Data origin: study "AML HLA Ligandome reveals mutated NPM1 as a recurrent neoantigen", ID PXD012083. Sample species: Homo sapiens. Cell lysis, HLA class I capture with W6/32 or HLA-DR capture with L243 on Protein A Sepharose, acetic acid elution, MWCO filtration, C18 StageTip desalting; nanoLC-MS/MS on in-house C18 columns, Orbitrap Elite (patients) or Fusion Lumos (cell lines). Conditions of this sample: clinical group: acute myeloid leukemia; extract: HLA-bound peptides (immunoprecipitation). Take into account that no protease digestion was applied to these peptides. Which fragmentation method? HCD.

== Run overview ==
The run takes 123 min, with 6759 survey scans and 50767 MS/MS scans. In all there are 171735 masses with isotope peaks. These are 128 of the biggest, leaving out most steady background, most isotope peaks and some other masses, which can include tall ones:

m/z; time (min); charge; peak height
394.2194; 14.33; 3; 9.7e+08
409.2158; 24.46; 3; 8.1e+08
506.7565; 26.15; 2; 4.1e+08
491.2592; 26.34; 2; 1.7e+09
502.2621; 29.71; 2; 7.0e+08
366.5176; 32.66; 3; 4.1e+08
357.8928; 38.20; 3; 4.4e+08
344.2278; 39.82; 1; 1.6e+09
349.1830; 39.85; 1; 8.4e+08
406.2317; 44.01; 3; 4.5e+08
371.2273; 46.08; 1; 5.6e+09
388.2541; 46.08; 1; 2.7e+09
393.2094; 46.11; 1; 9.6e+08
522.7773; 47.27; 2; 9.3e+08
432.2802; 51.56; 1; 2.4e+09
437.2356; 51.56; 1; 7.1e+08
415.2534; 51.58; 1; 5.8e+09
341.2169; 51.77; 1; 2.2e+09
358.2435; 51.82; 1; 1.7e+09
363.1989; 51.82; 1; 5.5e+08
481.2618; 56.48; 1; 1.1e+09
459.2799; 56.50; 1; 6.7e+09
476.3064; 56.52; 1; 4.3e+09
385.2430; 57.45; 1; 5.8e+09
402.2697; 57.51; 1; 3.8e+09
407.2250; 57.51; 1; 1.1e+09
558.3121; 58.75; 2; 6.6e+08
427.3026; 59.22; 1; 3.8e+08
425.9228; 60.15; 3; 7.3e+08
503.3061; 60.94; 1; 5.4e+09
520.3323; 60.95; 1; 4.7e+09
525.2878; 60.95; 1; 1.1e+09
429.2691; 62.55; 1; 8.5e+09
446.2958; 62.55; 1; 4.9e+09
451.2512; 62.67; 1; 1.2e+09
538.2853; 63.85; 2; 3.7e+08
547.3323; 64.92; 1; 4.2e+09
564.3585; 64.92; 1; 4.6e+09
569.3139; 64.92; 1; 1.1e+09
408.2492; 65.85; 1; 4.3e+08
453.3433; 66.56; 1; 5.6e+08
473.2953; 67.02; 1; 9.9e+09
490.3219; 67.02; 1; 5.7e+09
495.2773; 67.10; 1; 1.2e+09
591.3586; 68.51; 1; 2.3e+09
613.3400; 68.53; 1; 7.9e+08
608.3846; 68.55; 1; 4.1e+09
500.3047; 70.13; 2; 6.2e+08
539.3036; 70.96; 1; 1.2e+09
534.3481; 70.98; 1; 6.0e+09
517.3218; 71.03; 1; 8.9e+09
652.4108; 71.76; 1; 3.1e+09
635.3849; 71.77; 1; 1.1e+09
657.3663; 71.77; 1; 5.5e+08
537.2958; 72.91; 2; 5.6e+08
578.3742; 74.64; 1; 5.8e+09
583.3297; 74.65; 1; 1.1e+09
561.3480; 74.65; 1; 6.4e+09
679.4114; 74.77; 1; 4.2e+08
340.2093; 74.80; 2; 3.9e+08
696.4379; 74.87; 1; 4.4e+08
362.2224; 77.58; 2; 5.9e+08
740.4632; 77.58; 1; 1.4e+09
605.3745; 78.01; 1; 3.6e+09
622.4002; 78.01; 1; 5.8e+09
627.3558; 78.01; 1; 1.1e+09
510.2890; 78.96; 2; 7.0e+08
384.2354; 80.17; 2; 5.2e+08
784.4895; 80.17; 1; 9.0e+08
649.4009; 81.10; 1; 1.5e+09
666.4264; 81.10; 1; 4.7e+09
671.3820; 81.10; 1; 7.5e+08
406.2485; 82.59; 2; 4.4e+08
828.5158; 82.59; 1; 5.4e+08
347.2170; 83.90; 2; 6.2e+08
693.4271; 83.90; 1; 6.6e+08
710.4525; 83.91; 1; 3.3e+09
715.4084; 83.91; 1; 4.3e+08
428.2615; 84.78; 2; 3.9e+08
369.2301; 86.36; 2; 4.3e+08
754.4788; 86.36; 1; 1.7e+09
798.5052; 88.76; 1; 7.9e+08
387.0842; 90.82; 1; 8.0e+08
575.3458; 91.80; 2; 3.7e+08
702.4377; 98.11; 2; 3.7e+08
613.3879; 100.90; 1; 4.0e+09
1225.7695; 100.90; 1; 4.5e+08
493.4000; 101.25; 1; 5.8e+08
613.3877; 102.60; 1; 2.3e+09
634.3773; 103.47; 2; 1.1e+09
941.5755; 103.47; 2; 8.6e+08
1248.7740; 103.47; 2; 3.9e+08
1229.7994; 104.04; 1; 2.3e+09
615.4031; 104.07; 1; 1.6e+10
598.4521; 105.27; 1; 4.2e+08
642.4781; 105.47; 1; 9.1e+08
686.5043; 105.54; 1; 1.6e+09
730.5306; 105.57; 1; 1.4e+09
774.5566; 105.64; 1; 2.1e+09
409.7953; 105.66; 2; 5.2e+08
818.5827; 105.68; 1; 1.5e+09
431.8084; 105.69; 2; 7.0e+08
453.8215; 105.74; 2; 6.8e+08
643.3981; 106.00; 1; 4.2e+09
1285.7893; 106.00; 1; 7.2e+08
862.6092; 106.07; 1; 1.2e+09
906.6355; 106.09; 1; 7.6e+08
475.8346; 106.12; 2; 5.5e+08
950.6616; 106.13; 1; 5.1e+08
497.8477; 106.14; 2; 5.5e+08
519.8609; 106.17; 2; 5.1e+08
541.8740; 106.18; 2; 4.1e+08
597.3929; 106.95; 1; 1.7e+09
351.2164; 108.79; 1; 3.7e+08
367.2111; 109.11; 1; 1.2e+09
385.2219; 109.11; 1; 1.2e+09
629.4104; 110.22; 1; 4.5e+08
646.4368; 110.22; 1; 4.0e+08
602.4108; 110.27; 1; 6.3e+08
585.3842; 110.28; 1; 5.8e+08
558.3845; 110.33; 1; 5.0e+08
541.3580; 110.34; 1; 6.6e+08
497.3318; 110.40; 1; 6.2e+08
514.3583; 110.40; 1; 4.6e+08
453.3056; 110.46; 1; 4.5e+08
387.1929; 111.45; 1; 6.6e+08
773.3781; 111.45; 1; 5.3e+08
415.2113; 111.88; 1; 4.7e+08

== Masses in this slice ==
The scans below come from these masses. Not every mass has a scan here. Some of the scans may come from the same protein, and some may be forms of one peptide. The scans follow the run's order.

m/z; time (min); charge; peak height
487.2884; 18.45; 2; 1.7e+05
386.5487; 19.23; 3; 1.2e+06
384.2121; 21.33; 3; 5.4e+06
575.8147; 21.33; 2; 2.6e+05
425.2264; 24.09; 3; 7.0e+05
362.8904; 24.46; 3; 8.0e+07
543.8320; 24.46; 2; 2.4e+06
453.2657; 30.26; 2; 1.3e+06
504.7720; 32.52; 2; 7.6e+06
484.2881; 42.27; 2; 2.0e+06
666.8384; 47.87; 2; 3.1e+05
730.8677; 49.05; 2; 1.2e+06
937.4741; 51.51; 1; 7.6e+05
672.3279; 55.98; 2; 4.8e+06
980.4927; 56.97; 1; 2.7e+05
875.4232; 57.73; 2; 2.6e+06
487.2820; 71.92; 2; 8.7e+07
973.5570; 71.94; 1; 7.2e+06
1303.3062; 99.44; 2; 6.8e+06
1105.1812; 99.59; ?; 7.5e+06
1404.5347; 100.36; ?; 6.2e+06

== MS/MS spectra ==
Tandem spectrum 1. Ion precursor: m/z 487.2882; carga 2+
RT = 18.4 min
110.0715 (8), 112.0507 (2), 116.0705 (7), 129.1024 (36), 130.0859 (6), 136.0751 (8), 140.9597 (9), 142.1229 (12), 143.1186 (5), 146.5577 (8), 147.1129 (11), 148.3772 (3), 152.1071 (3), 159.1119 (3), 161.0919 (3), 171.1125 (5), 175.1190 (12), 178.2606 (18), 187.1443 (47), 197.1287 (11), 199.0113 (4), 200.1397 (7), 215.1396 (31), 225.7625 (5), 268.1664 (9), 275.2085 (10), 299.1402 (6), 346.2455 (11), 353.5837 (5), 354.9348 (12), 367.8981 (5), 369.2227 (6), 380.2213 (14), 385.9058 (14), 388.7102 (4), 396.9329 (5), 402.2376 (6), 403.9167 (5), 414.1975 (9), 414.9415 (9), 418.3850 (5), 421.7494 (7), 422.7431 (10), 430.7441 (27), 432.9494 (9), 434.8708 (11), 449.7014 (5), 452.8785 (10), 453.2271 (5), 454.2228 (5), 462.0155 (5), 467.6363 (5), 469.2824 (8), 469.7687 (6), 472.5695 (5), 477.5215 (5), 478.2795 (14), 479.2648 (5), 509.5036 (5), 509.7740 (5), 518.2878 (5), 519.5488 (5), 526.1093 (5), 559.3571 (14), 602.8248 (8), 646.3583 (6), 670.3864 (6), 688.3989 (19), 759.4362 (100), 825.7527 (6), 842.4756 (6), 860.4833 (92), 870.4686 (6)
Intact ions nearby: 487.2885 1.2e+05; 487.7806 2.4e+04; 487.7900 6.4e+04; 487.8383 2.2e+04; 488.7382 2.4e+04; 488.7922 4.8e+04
Fragment matches: 147.1129 y1 +K | 275.2085 y2 +K | 346.2455 y3 +A | 559.3571 y5 +NV | 688.3989 y6 +E | 759.4362 y7 +A | 380.2213 y7++ | 860.4833 y8 +T | 430.7441 y8++ | 215.1396 b2 +IT | 129.1024 y1-H2O | 130.0859 y1-NH3 | 670.3864 y6-H2O | 842.4756 y8-H2O | 197.1287 b2-H2O | 268.1664 b3-H2O | 187.1443 a2 | 478.2795 precursor-H2O++ | 143.1186 int VA-CO | 171.1125 int VA | 200.1397 int AK | 414.1975 int AENV
Top hit: ITAENVAKK
Confidence: 0.99

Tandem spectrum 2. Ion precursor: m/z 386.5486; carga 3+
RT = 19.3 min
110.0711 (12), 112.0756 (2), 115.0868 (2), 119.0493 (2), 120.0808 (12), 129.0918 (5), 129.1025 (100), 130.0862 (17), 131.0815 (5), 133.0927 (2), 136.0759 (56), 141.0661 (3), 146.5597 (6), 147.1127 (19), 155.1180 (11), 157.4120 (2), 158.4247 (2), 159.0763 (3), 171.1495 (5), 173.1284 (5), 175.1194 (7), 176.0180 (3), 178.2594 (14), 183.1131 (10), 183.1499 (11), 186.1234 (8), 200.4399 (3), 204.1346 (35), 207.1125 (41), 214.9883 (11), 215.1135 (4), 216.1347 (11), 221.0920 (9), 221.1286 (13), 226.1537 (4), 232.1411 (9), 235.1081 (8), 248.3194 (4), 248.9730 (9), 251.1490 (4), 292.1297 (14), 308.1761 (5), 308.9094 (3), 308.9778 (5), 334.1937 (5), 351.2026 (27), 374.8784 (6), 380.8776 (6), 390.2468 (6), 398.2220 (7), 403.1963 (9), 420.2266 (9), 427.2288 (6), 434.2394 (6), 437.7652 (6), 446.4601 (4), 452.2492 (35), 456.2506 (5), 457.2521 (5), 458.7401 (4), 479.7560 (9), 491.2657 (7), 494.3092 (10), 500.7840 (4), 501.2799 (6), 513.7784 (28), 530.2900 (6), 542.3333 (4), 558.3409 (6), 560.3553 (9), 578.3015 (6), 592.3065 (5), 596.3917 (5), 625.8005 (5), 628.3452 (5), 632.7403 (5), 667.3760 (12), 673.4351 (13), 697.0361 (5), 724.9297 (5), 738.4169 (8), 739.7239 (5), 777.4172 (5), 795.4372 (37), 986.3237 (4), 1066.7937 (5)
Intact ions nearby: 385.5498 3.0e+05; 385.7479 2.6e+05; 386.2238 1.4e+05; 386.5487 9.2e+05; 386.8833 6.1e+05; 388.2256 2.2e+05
Fragment matches: 147.1127 y1 +K | 204.1346 y2 +G | 351.2026 y3 +F | 452.2492 y4 +T | 667.3760 y6 +SK | 334.1937 y6++ | 738.4169 y7 +A | 795.4372 y8 +G | 398.2220 y8++ | 479.7560 y9++ +Y | 420.2266 b4 | 491.2657 b5 +A | 578.3015 b6 +S | 129.1025 y1-H2O | 130.0862 y1-NH3 | 186.1234 y2-H2O | 434.2394 y4-H2O | 777.4172 y8-H2O | 183.1131 b2-NH3 | 403.1963 b4-NH3 | 380.8776 precursor-NH3+++ | 292.1297 int AYG | 120.0808 imm F | 136.0759 imm Y
Top hit: KAYGASKTFGK
Confidence: 0.99

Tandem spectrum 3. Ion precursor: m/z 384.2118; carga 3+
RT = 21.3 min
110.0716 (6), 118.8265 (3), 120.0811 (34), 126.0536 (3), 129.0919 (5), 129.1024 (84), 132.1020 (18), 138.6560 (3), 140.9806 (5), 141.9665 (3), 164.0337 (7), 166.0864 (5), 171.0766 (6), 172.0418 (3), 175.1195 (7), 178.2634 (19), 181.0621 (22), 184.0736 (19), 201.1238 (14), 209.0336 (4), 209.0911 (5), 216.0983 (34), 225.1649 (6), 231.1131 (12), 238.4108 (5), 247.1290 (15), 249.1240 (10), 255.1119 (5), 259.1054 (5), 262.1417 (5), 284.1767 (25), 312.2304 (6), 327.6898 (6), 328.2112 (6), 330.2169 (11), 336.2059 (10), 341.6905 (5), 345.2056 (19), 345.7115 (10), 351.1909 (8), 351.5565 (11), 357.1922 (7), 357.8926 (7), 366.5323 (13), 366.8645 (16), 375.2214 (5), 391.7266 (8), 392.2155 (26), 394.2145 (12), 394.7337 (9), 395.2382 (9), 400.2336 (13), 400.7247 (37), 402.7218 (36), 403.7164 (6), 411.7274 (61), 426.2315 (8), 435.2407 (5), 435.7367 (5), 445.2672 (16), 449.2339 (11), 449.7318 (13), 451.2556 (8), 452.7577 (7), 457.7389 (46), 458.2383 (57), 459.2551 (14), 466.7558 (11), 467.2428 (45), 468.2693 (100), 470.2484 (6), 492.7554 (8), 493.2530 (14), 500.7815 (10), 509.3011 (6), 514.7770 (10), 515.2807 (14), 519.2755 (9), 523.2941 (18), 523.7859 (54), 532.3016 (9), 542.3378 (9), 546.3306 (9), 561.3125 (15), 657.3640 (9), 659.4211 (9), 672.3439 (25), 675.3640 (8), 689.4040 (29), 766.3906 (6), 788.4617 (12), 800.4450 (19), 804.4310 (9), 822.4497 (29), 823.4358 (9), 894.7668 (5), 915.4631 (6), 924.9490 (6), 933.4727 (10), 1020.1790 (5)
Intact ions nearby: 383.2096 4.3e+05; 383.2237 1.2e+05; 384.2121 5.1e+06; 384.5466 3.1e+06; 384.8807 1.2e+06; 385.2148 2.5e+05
Fragment matches: 132.1020 y1 +L | 247.1290 y2 +D | 375.2214 y3 +K | 659.4211 y5 +RK | 330.2169 y5++ | 788.4617 y6 +E | 394.7337 y6++ | 468.2693 y7++ +F | 532.3016 y8++ +Q | 216.0983 b2 +SQ | 452.7577 b7++ | 523.2941 y8-H2O++ | 523.7859 y8-NH3++ | 542.3378 int ERKK | 561.3125 int FERK | 120.0811 imm F | 395.2382 y6++ isotope
Top hit: SQFERKKDL
Confidence: 0.99

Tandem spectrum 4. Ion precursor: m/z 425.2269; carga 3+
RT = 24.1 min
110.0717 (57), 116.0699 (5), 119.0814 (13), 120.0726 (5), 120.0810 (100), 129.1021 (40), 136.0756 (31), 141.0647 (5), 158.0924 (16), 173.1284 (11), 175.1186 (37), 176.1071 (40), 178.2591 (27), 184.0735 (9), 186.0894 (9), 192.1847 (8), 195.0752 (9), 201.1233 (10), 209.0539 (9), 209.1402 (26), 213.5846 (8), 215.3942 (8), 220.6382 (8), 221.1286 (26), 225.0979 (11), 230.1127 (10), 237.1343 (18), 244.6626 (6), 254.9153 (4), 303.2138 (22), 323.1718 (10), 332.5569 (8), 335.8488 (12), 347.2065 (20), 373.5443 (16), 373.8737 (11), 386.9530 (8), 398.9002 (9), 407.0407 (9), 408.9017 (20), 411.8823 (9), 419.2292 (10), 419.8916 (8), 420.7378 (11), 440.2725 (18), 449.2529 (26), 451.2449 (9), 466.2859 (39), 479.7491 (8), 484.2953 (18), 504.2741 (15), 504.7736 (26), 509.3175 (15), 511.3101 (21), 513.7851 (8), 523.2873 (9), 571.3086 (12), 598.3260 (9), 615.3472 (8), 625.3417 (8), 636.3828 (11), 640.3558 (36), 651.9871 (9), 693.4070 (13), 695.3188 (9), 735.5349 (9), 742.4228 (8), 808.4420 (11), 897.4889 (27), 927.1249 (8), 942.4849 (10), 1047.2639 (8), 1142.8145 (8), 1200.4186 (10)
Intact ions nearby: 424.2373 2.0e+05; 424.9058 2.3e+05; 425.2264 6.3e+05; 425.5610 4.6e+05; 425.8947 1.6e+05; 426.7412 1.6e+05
Fragment matches: 175.1186 y1 +R | 303.2138 y2 +K | 440.2725 y3 +H | 220.6382 y3++ | 511.3101 y4 +A | 640.3558 y5 +E | 420.7378 y7++ +SI | 897.4889 y8 +G | 449.2529 y8++ | 158.0924 y1-NH3 | 504.2741 y9-H2O++ | 221.1286 a2 | 110.0717 imm H | 120.0810 imm F
Top hit: FTQGSIEAHKR
Confidence: 0.99

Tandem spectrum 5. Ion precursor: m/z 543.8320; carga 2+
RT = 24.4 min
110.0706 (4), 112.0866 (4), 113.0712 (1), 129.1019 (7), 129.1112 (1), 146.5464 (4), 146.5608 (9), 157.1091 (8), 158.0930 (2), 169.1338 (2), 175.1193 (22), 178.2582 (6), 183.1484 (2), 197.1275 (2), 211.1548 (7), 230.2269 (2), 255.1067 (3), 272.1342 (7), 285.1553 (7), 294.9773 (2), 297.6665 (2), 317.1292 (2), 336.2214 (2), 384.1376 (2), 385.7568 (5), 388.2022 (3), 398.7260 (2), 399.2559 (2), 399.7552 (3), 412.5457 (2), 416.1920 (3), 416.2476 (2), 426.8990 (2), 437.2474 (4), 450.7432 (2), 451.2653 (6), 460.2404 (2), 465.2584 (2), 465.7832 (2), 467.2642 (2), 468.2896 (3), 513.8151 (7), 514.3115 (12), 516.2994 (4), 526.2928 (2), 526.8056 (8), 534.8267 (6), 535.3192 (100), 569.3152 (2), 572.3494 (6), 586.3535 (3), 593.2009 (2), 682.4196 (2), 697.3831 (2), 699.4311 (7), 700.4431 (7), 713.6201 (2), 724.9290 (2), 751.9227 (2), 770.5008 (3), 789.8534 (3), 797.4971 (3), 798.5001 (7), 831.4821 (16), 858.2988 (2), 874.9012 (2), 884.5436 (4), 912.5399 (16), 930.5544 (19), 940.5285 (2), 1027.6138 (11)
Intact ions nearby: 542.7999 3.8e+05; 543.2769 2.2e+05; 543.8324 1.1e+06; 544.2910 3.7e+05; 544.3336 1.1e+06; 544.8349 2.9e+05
Fragment matches: 175.1193 y1 +R | 572.3494 y5 | 700.4431 y6 +K | 831.4821 y7 +M | 416.2476 y7++ | 930.5544 y8 +V | 465.7832 y8++ | 586.3535 b5 | 699.4311 b6 +L | 798.5001 b7 +V | 399.7552 b7++ | 912.5399 b8 +N | 157.1091 y1-H2O | 158.0930 y1-NH3 | 272.1342 y2-NH3 | 569.3152 b5-NH3 | 682.4196 b6-NH3 | 129.1112 a1 | 770.5008 a7 | 884.5436 a8 | 534.8267 precursor-H2O++ | 535.3192 precursor-NH3++ | 112.0866 imm R-NH3
Top hit: RVMKALVNR
Confidence: 0.99

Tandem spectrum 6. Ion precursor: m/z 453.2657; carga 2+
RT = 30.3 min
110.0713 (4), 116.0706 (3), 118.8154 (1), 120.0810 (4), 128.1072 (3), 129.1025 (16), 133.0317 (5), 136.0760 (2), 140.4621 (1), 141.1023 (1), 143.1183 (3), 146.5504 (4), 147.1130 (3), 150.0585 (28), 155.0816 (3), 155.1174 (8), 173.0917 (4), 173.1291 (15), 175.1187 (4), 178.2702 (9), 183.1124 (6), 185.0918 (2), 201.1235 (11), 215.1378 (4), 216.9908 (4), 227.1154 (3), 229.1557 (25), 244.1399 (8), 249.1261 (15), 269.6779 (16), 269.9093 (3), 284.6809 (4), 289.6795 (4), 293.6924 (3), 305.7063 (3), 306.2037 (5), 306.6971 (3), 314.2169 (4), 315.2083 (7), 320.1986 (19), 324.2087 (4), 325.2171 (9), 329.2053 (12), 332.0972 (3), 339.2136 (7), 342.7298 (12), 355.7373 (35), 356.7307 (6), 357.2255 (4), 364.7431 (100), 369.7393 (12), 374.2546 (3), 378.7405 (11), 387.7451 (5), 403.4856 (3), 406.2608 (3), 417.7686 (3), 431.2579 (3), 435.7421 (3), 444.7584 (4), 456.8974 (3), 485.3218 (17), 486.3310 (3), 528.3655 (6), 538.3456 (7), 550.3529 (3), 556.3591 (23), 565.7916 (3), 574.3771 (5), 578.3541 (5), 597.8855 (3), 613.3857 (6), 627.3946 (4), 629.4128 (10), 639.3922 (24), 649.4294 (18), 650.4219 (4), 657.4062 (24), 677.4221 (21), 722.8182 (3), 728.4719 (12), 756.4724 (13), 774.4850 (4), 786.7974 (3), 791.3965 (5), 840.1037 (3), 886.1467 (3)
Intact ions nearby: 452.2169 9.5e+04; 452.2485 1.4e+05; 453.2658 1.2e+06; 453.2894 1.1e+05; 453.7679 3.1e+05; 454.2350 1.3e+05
Fragment matches: 150.0585 y1 +M | 249.1261 y2 +V | 244.1399 b2 +SR | 357.2255 b3 +I | 485.3218 b4 +K | 556.3591 b5 +A | 657.4062 b6 +T | 329.2053 b6++ | 756.4724 b7 +V | 378.7405 b7++ | 227.1154 b2-NH3 | 339.2136 b3-H2O | 538.3456 b5-H2O | 269.6779 b5-H2O++ | 639.3922 b6-H2O | 320.1986 b6-H2O++ | 369.7393 b7-H2O++ | 528.3655 a5 | 629.4128 a6 | 444.7584 precursor-NH3++
Top hit: SRIKATVM
Confidence: 0.99

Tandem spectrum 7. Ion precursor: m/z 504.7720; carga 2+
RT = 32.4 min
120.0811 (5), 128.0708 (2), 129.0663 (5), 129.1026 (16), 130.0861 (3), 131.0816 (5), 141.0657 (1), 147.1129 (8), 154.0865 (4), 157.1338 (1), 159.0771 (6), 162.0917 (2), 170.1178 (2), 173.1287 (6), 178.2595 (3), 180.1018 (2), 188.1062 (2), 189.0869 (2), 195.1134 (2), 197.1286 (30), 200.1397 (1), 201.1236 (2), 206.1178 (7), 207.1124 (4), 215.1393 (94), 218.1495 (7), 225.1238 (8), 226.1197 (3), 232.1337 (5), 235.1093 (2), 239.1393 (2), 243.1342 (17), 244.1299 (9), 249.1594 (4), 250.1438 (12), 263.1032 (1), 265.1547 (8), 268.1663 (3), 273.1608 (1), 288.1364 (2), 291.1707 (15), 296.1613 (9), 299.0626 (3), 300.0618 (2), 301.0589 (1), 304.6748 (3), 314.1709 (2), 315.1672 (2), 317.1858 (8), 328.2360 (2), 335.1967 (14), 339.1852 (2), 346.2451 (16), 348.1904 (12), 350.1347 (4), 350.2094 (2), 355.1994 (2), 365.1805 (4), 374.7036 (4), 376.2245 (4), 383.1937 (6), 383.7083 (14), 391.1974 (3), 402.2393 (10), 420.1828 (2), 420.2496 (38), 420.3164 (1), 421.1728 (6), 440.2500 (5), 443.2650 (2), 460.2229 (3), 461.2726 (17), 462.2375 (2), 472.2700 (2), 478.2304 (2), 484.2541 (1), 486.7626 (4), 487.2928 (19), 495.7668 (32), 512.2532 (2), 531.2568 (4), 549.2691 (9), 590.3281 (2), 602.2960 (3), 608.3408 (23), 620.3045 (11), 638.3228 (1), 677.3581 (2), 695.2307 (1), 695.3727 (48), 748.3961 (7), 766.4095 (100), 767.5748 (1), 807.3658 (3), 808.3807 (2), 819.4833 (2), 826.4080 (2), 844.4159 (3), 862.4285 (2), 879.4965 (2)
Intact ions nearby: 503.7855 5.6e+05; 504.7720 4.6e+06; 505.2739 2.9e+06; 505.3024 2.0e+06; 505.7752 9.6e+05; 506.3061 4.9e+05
Fragment matches: 147.1129 y1 +K | 218.1495 y2 +A | 346.2451 y3 +K | 461.2726 y4 +D | 608.3408 y5 +F | 304.6748 y5++ | 695.3727 y6 +S | 348.1904 y6++ | 766.4095 y7 +A | 383.7083 y7++ | 879.4965 y8 +I | 440.2500 y8++ | 243.1342 b2 +EI | 314.1709 b3 +A | 862.4285 b8 | 129.1026 y1-H2O | 130.0861 y1-NH3 | 200.1397 y2-H2O | 201.1236 y2-NH3 | 328.2360 y3-H2O | 443.2650 y4-H2O | 590.3281 y5-H2O | 677.3581 y6-H2O | 339.1852 y6-H2O++ | 748.3961 y7-H2O | 374.7036 y7-H2O++ | 225.1238 b2-H2O | 296.1613 b3-H2O | 383.1937 b4-H2O | 844.4159 b8-H2O | 215.1393 a2 | 495.7668 precursor-H2O++ | 131.0816 int AS-CO | 141.0657 int AS-H2O | 159.0771 int AS | 207.1124 int SF-CO | 235.1093 int SF | 244.1299 int DK | 263.1032 int FD | 315.1672 int DKA | 350.1347 int SFD | 391.1974 int FDK | 421.1728 int ASFD | 462.2375 int FDKA | 478.2304 int SFDK | 120.0811 imm F
Top hit: EIASFDKAK
Confidence: 0.99

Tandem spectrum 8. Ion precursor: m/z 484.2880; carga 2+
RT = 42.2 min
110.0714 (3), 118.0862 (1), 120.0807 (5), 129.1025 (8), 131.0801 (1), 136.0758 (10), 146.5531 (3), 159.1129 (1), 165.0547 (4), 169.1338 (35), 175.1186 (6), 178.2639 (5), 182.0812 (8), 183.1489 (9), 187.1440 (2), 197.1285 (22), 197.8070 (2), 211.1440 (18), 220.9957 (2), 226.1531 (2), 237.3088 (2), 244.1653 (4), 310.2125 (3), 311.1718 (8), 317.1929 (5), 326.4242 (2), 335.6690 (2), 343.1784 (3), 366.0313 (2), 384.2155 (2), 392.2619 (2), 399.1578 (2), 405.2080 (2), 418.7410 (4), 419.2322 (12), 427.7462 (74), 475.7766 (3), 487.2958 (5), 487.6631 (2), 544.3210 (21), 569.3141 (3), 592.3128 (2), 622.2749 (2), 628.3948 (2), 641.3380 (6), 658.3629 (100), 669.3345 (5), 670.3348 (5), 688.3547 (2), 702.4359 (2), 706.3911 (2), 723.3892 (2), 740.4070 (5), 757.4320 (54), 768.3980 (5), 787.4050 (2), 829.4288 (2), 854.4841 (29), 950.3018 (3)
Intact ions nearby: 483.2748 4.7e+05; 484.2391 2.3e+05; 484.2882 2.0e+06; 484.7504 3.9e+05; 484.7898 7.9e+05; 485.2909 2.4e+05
Fragment matches: 175.1186 y1 +R | 317.1929 y3 +AA | 487.2958 y5 +GL | 544.3210 y6 +G | 658.3629 y7 +N | 757.4320 y8 +V | 854.4841 y9 +P | 427.7462 y9++ | 211.1440 b2 +IP | 310.2125 b3 +V | 641.3380 y7-NH3 | 740.4070 y8-NH3 | 419.2322 y9-NH3++ | 183.1489 a2 | 475.7766 precursor-NH3++ | 169.1338 int PV-CO | 197.1285 int PV | 311.1718 int PVN
Top hit: IPVNGGLAAR
Confidence: 0.99

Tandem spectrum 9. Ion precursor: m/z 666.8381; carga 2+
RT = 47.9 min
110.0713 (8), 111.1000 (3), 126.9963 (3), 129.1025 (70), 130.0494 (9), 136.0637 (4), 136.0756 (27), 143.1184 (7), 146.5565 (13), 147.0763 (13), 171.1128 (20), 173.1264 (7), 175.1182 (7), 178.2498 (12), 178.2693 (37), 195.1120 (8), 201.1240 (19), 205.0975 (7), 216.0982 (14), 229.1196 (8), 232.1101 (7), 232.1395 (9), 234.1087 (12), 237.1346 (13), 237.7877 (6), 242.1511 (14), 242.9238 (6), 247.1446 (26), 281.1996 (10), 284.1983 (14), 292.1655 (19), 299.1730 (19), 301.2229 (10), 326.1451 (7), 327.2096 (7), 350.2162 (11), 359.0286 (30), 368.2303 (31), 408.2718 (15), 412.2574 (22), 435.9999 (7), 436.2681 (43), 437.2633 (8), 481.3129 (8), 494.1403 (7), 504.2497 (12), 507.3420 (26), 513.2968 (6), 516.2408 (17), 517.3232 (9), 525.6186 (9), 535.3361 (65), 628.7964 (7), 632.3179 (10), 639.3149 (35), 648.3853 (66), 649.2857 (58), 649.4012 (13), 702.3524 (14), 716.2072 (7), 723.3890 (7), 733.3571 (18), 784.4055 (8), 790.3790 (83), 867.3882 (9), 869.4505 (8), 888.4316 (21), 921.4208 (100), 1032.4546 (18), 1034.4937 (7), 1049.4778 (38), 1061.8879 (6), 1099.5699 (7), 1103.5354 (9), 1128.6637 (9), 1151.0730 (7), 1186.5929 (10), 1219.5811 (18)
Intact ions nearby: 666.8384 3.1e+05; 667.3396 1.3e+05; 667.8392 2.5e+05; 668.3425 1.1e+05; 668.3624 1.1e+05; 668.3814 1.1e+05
Fragment matches: 147.0763 y1 +Q | 234.1087 y2 +S | 632.3179 y6 | 733.3571 y7 +T | 790.3790 y8 +G | 921.4208 y9 +M | 1049.4778 y10 +Q | 1219.5811 y12 +GL | 171.1128 b2 +IG | 284.1983 b3 +L | 412.2574 b4 +Q | 1099.5699 b11 | 1186.5929 b12 +S | 130.0494 y1-NH3 | 216.0982 y2-H2O | 1032.4546 y10-NH3 | 516.2408 y10-H2O++ | 143.1184 a2 | 299.1730 int GLQ
Top hit: IGLQMGTNRGASQ
Confidence: 0.99

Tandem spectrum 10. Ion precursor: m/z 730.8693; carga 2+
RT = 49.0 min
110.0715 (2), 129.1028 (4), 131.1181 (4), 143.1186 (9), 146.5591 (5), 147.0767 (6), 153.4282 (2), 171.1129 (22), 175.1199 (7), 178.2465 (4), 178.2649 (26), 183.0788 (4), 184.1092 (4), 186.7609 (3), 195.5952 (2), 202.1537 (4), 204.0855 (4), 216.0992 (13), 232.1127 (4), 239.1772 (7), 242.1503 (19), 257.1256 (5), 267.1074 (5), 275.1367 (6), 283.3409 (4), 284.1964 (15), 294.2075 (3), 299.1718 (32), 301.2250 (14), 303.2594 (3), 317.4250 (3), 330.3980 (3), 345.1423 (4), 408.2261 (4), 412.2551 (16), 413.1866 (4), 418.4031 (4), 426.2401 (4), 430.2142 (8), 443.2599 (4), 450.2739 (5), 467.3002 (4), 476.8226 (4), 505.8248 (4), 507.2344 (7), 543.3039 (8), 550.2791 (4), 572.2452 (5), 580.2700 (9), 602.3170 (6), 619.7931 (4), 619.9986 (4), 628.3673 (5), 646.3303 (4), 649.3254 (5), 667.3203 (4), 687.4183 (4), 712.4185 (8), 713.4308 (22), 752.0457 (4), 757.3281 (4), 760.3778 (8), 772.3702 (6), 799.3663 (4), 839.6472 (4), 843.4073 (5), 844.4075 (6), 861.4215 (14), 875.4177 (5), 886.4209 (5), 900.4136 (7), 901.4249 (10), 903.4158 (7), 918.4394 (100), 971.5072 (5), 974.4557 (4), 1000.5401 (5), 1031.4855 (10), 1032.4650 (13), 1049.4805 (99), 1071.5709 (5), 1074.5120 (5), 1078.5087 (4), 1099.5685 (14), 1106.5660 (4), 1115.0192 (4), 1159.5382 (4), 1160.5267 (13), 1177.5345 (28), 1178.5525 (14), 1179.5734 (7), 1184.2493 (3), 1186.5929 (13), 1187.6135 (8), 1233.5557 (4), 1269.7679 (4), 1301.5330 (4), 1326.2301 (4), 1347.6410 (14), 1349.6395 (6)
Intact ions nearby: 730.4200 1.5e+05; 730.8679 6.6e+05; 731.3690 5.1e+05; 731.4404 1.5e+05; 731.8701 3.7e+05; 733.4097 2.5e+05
Relative to scan 9, the neutral mass is about 128.06 Da heavier. The peaks in common include scan 9's b2, b3, b4, b11 and b12. Shifted by that mass: scan 9's y1 to 275.1367 (y3 here), y6 to 760.3778 (y8 here), y7 to 861.4215 (y9 here), y8 to 918.4394 (y10 here), y9 to 1049.4805 (y11 here).
Fragment matches: 147.0767 y2 +AG | 275.1367 y3 +Q | 646.3303 y7 | 760.3778 y8 +N | 861.4215 y9 +T | 918.4394 y10 +G | 1049.4805 y11 +M | 1177.5345 y12 +Q | 1347.6410 y14 +GL | 171.1129 b2 +IG | 284.1964 b3 +L | 412.2551 b4 +Q | 543.3039 b5 +M | 971.5072 b9 | 1099.5685 b11 +GA | 550.2791 b11++ | 1186.5929 b12 +S | 257.1256 y3-H2O | 345.1423 y4-NH3 | 843.4073 y9-H2O | 900.4136 y10-H2O | 901.4249 y10-NH3 | 1031.4855 y11-H2O | 1032.4650 y11-NH3 | 1159.5382 y12-H2O | 1160.5267 y12-NH3 | 580.2700 y12-H2O++ | 649.3254 b13-NH3++ | 143.1186 a2 | 1071.5709 a11 | 216.0992 int TN | 242.1503 int LQ | 299.1718 int GLQ | 430.2142 int GLQM | 844.4075 y9-H2O isotope
Top hit: IGLQMGTNRGASQAG
Confidence: 0.99

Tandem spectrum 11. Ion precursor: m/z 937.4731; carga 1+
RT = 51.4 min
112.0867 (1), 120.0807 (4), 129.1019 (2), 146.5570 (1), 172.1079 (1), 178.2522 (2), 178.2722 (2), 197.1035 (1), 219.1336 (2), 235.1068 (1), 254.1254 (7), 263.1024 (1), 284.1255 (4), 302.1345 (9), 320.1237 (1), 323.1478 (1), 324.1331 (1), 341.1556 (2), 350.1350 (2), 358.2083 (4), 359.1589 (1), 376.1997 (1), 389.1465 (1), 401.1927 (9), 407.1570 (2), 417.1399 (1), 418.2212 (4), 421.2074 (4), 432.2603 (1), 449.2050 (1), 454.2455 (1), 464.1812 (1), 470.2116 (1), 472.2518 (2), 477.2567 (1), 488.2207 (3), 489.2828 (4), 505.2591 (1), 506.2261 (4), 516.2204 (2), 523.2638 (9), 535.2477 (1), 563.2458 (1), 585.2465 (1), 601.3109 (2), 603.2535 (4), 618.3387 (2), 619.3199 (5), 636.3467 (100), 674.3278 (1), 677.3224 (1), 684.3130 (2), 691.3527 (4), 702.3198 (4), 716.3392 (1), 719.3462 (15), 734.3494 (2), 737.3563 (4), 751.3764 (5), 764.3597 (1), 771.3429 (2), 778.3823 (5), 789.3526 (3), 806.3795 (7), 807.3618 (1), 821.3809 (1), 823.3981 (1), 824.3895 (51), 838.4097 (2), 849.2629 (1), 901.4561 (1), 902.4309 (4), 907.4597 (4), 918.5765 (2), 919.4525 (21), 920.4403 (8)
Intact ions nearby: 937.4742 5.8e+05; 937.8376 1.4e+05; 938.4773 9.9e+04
Fragment matches: 219.1336 y2 +SL | 432.2603 y4 +GR | 489.2828 y5 +G | 636.3467 y6 +F | 751.3764 y7 +D | 838.4097 y8 +S | 302.1345 b3 +VSD | 449.2050 b4 +F | 506.2261 b5 +G | 563.2458 b6 +G | 719.3462 b7 +R | 806.3795 b8 +S | 472.2518 y5-NH3 | 618.3387 y6-H2O | 619.3199 y6-NH3 | 734.3494 y7-NH3 | 821.3809 y8-NH3 | 488.2207 b5-H2O | 702.3198 b7-NH3 | 789.3526 b8-NH3 | 421.2074 a4 | 691.3527 a7 | 778.3823 a8 | 919.4525 precursor-H2O | 920.4403 precursor-NH3 | 235.1068 int DF-CO | 263.1024 int DF | 320.1237 int DFG | 350.1350 int SDF | 407.1570 int SDFG | 418.2212 int FGGR | 112.0867 imm R-NH3 | 120.0807 imm F
Top hit: VSDFGGRSL
Confidence: 0.99

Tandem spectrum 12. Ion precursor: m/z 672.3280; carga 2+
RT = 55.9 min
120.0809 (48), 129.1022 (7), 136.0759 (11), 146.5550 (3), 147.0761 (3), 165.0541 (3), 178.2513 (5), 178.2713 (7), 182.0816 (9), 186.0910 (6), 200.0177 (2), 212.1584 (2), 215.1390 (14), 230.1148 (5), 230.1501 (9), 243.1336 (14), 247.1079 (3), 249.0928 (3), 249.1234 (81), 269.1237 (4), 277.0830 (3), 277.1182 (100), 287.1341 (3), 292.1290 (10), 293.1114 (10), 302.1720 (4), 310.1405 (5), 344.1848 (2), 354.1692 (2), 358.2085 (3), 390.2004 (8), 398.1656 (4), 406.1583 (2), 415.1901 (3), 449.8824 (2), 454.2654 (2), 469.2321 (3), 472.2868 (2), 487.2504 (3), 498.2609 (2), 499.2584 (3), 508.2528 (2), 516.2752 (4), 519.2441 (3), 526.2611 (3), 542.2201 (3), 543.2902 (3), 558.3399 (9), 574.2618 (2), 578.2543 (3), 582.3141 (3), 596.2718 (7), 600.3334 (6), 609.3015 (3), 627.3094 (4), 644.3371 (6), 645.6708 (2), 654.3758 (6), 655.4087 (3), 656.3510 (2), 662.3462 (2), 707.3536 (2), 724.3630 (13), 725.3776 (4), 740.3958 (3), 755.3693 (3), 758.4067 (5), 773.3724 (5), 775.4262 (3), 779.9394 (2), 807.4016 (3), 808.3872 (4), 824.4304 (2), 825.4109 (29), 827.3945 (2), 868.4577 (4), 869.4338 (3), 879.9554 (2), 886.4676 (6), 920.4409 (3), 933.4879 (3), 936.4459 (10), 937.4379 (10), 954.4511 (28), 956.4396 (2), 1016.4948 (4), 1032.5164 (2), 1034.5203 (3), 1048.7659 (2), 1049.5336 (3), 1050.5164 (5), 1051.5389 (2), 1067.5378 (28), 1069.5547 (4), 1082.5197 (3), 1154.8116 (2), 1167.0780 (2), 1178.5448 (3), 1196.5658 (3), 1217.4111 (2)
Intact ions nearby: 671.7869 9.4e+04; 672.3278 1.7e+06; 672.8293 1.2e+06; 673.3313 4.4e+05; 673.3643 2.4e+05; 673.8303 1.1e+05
Fragment matches: 182.0816 y1 +Y | 310.1405 y2 +Q | 596.2718 y5 +QGT | 724.3630 y6 +K | 825.4109 y7 +T | 954.4511 y8 +E | 1067.5378 y9 +I | 1196.5658 y10 +E | 277.1182 b2 +FE | 390.2004 b3 +I | 519.2441 b4 +E | 1034.5203 b9 | 292.1290 y2-H2O | 293.1114 y2-NH3 | 578.2543 y5-H2O | 354.1692 y6-NH3++ | 807.4016 y7-H2O | 808.3872 y7-NH3 | 936.4459 y8-H2O | 937.4379 y8-NH3 | 1049.5336 y9-H2O | 1050.5164 y9-NH3 | 1016.4948 b9-H2O | 249.1234 a2 | 215.1390 int EI-CO | 230.1148 int TQ | 230.1501 int TK | 243.1336 int EI | 269.1237 int QGT-H2O | 287.1341 int QGT | 344.1848 int IET | 358.2085 int TKQ | 487.2504 int ETKQ | 120.0809 imm F | 136.0759 imm Y
Top hit: FEIETKQGTQY
Confidence: 0.99

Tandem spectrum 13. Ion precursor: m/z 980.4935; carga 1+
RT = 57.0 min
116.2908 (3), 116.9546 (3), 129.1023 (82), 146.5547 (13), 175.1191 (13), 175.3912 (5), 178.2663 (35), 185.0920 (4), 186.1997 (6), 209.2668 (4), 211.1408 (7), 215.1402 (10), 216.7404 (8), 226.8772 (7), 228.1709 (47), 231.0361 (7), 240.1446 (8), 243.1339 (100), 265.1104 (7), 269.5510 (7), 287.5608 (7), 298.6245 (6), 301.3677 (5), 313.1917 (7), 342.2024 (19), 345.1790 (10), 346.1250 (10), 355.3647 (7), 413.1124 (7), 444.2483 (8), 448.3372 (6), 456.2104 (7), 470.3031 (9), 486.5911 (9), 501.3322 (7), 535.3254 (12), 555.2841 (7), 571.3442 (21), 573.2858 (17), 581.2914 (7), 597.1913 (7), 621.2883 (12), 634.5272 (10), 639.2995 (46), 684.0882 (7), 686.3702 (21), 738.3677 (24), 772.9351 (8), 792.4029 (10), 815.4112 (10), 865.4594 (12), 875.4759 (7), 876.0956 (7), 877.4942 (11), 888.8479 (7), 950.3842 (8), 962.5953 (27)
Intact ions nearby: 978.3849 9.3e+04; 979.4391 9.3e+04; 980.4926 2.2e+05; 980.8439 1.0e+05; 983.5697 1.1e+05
Fragment matches: 639.2995 y5 | 738.3677 y6 +V | 243.1339 b2 +IE | 342.2024 b3 +V | 470.3031 b4 +K | 571.3442 b5 +T | 686.3702 b6 +D | 815.4112 b7 +E | 621.2883 y5-H2O | 215.1402 a2 | 345.1790 int KTD | 346.1250 int TDE | 444.2483 int VKTD
Top hit: IEVKTDEF
Confidence: 0.99

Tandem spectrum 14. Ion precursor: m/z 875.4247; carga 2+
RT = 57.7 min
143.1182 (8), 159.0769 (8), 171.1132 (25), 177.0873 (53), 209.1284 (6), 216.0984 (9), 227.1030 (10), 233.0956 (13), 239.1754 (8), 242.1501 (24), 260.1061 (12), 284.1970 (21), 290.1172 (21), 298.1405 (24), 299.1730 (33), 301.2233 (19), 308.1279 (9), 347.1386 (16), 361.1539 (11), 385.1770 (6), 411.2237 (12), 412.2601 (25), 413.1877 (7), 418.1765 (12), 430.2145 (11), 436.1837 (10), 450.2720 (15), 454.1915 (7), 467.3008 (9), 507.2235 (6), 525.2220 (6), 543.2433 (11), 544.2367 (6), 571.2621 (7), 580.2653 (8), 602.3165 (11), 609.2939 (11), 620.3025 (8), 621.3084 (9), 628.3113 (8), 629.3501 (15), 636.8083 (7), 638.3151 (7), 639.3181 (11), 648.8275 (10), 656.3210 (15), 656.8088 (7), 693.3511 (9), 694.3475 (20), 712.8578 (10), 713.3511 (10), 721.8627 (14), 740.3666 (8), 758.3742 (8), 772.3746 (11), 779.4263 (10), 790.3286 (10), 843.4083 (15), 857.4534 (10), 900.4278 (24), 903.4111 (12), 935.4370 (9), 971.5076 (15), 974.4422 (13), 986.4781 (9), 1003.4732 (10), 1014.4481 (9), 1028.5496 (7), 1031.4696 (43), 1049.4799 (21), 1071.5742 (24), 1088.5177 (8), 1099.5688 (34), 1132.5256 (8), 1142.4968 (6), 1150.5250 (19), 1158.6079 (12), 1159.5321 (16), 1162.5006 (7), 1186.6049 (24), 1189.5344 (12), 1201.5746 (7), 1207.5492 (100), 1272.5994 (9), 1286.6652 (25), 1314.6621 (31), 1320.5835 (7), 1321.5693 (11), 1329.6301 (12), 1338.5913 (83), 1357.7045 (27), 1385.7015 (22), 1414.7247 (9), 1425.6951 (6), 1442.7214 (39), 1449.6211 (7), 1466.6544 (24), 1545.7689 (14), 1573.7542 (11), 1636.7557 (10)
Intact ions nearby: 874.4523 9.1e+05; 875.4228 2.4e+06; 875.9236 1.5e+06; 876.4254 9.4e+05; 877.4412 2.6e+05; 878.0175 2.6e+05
Relative to scan 10, the neutral mass is about 289.11 Da heavier. The peaks in common include scan 10's b2, b3, b4, b9, b11 and b12. Shifted by that mass: that scan's y2 to 436.1837 (y5 here), y7 to 935.4370 (y10 here), y8 to 1049.4799 (y11 here), y9 to 1150.5250 (y12 here), y10 to 1207.5492 (y13 here).
Fragment matches: 177.0873 y2 +TG | 308.1279 y3 +M | 436.1837 y5 +AG | 935.4370 y10 | 1049.4799 y11 +N | 1150.5250 y12 +T | 1207.5492 y13 +G | 1338.5913 y14 +M | 1466.6544 y15 +Q | 1636.7557 y17 +GL | 171.1132 b2 +IG | 284.1970 b3 +L | 412.2601 b4 +Q | 971.5076 b9 | 1099.5688 b11 +GA | 1186.6049 b12 +S | 1314.6621 b13 +Q | 1385.7015 b14 +A | 693.3511 b14++ | 1442.7214 b15 +G | 721.8627 b15++ | 1573.7542 b16 +M | 159.0769 y2-H2O | 290.1172 y3-H2O | 347.1386 y4-H2O | 418.1765 y5-H2O | 1031.4696 y11-H2O | 1132.5256 y12-H2O | 1189.5344 y13-H2O | 1320.5835 y14-H2O | 1321.5693 y14-NH3 | 1449.6211 y15-NH3 | 648.8275 b13-H2O++ | 1425.6951 b15-NH3 | 712.8578 b15-H2O++ | 713.3511 b15-NH3++ | 143.1182 a2 | 1071.5742 a11 | 1158.6079 a12 | 1286.6652 a13 | 1357.7045 a14 | 1414.7247 a15 | 1545.7689 a16 | 216.0984 int TN | 233.0956 int MT | 242.1501 int LQ | 260.1061 int QM | 299.1730 int GLQ | 361.1539 int AGMT | 430.2145 int GLQM
Top hit: IGLQMGTNRGASQAGMTG
Confidence: 0.99

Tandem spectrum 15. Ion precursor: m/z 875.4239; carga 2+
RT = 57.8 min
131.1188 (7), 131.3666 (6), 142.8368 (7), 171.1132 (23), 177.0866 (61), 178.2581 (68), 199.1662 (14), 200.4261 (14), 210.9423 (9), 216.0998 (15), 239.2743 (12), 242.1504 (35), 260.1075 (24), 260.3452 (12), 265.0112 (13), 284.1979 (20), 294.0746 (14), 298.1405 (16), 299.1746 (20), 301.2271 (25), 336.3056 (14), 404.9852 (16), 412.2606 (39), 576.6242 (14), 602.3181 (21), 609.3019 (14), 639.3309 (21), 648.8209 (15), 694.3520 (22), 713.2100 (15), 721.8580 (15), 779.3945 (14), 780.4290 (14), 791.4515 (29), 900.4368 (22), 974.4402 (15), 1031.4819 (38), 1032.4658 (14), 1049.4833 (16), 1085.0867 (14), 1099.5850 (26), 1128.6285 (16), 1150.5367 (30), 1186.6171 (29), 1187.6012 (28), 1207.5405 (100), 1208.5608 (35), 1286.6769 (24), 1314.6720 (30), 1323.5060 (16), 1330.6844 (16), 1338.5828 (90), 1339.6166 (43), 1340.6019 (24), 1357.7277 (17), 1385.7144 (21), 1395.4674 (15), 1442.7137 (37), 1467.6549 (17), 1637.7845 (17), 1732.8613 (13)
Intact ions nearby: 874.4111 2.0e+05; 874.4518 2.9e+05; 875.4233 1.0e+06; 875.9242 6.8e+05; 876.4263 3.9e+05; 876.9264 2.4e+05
The same precursor as scan 14 and at about the same time. Recurring here: that scan's b14, b15, b15++, y2, y11, y12, y13 and y14.
Fragment matches: 177.0866 y2 +TG | 1049.4833 y11 | 1150.5367 y12 +T | 1207.5405 y13 +G | 1338.5828 y14 +M | 171.1132 b2 +IG | 284.1979 b3 +L | 412.2606 b4 +Q | 1099.5850 b11 | 1186.6171 b12 +S | 1314.6720 b13 +Q | 1385.7144 b14 +A | 1442.7137 b15 +G | 721.8580 b15++ | 1031.4819 y11-H2O | 1032.4658 y11-NH3 | 648.8209 b13-H2O++ | 1286.6769 a13 | 216.0998 int TN | 242.1504 int LQ | 260.1075 int QM | 299.1746 int GLQ
Top hit: IGLQMGTNRGASQAGMTG
Confidence: 0.99

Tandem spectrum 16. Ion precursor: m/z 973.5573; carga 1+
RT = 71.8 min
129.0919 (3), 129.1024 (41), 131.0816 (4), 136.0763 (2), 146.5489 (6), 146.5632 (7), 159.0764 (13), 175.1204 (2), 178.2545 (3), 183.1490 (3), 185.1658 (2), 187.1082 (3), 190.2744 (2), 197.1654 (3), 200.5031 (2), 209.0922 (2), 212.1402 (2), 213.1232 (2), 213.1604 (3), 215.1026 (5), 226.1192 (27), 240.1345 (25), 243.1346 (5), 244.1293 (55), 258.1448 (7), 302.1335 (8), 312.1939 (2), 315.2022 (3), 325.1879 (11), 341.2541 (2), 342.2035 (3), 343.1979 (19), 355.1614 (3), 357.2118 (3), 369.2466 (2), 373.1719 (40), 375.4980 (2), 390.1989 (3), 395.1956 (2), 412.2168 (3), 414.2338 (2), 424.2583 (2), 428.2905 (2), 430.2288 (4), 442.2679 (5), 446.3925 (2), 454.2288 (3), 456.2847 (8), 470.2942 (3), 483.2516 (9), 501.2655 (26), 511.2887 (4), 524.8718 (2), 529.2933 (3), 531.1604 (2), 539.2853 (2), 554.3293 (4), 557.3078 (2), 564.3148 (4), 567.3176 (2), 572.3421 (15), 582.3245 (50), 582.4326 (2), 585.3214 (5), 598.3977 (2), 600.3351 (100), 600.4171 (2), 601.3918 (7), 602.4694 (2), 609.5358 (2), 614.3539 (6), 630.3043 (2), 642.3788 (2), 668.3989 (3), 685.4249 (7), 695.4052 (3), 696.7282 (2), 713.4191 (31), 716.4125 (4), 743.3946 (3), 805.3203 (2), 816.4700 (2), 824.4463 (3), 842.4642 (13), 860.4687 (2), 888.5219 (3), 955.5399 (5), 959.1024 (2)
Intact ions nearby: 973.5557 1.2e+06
Fragment matches: 601.3918 y5 | 716.4125 y6 +D | 159.0764 b2 +AS | 258.1448 b3 +V | 373.1719 b4 +D | 501.2655 b5 +K | 600.3351 b6 +V | 713.4191 b7 +L | 842.4642 b8 +E | 243.1346 y2-H2O | 355.1614 b4-H2O | 483.2516 b5-H2O | 582.3245 b6-H2O | 695.4052 b7-H2O | 824.4463 b8-H2O | 131.0816 a2 | 572.3421 a6 | 685.4249 a7 | 955.5399 precursor-H2O | 185.1658 int VL-CO | 187.1082 int SV | 213.1604 int VL | 215.1026 int VD | 244.1293 int DK | 302.1335 int SVD | 341.2541 int KVL | 342.2035 int VLE | 343.1979 int VDK | 430.2288 int SVDK | 442.2679 int VDKV | 456.2847 int DKVL | 470.2942 int KVLE
Top hit: ASVDKVLEL
Confidence: 0.85
Alternatives: EKDKVIEI [0.10]
More than one sequence is compatible with the scan.

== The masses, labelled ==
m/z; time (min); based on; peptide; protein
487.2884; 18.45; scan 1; ITAENVAKK; ACAT2
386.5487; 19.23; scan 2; KAYGASKTFGK; RPA1
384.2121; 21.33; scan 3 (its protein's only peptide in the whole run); SQFERKKDL; ZNF516 (rests on one peptide)
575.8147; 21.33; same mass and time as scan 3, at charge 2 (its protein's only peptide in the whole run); SQFERKKDL; ZNF516 (rests on one peptide)
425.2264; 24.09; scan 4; FTQGSIEAHKR; DPP3
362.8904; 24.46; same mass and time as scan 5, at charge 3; RVMKALVNR; SSRP1
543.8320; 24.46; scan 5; RVMKALVNR; SSRP1
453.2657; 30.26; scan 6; SRIKATVM; RPA1
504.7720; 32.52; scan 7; EIASFDKAK; TMSB10
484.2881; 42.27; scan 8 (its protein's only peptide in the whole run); IPVNGGLAAR; TMEM126A (rests on one peptide)
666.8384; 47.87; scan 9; IGLQMGTNRGASQ; TAGLN2
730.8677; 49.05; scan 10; IGLQMGTNRGASQAG; TAGLN2
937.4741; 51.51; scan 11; VSDFGGRSL; RPA1
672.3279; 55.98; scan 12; FEIETKQGTQY; SSRP1
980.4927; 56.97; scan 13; IEVKTDEF; ACAT2
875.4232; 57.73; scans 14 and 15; IGLQMGTNRGASQAGMTG; TAGLN2
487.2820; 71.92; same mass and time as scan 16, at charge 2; ASVDKVLEL; HNRNPDL
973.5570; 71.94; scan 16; ASVDKVLEL; HNRNPDL
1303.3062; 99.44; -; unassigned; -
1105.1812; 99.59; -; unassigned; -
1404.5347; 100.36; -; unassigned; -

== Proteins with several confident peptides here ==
- Scans 1 and 13: 2 peptides of Acetyl-CoA acetyltransferase, cytosolic (ACAT2, Q9BWD1). These scans cover residues 162-170 and 214-221 of its 397 residues.
- Scans 2, 6 and 11: 3 peptides of Replication protein A 70 kDa DNA-binding subunit (RPA1, P27694). These scans cover residues 157-167, 383-391 and 585-592 of its 616 residues.
- Scans 5 and 12: 2 peptides of FACT complex subunit SSRP1 (SSRP1, Q08945). These scans cover residues 316-324 and 391-401 of its 709 residues.
- Scans 9, 10, 14 and 15: 3 peptides of Transgelin-2 (TAGLN2, P37802). These scans cover residues 174-191 of its 199 residues.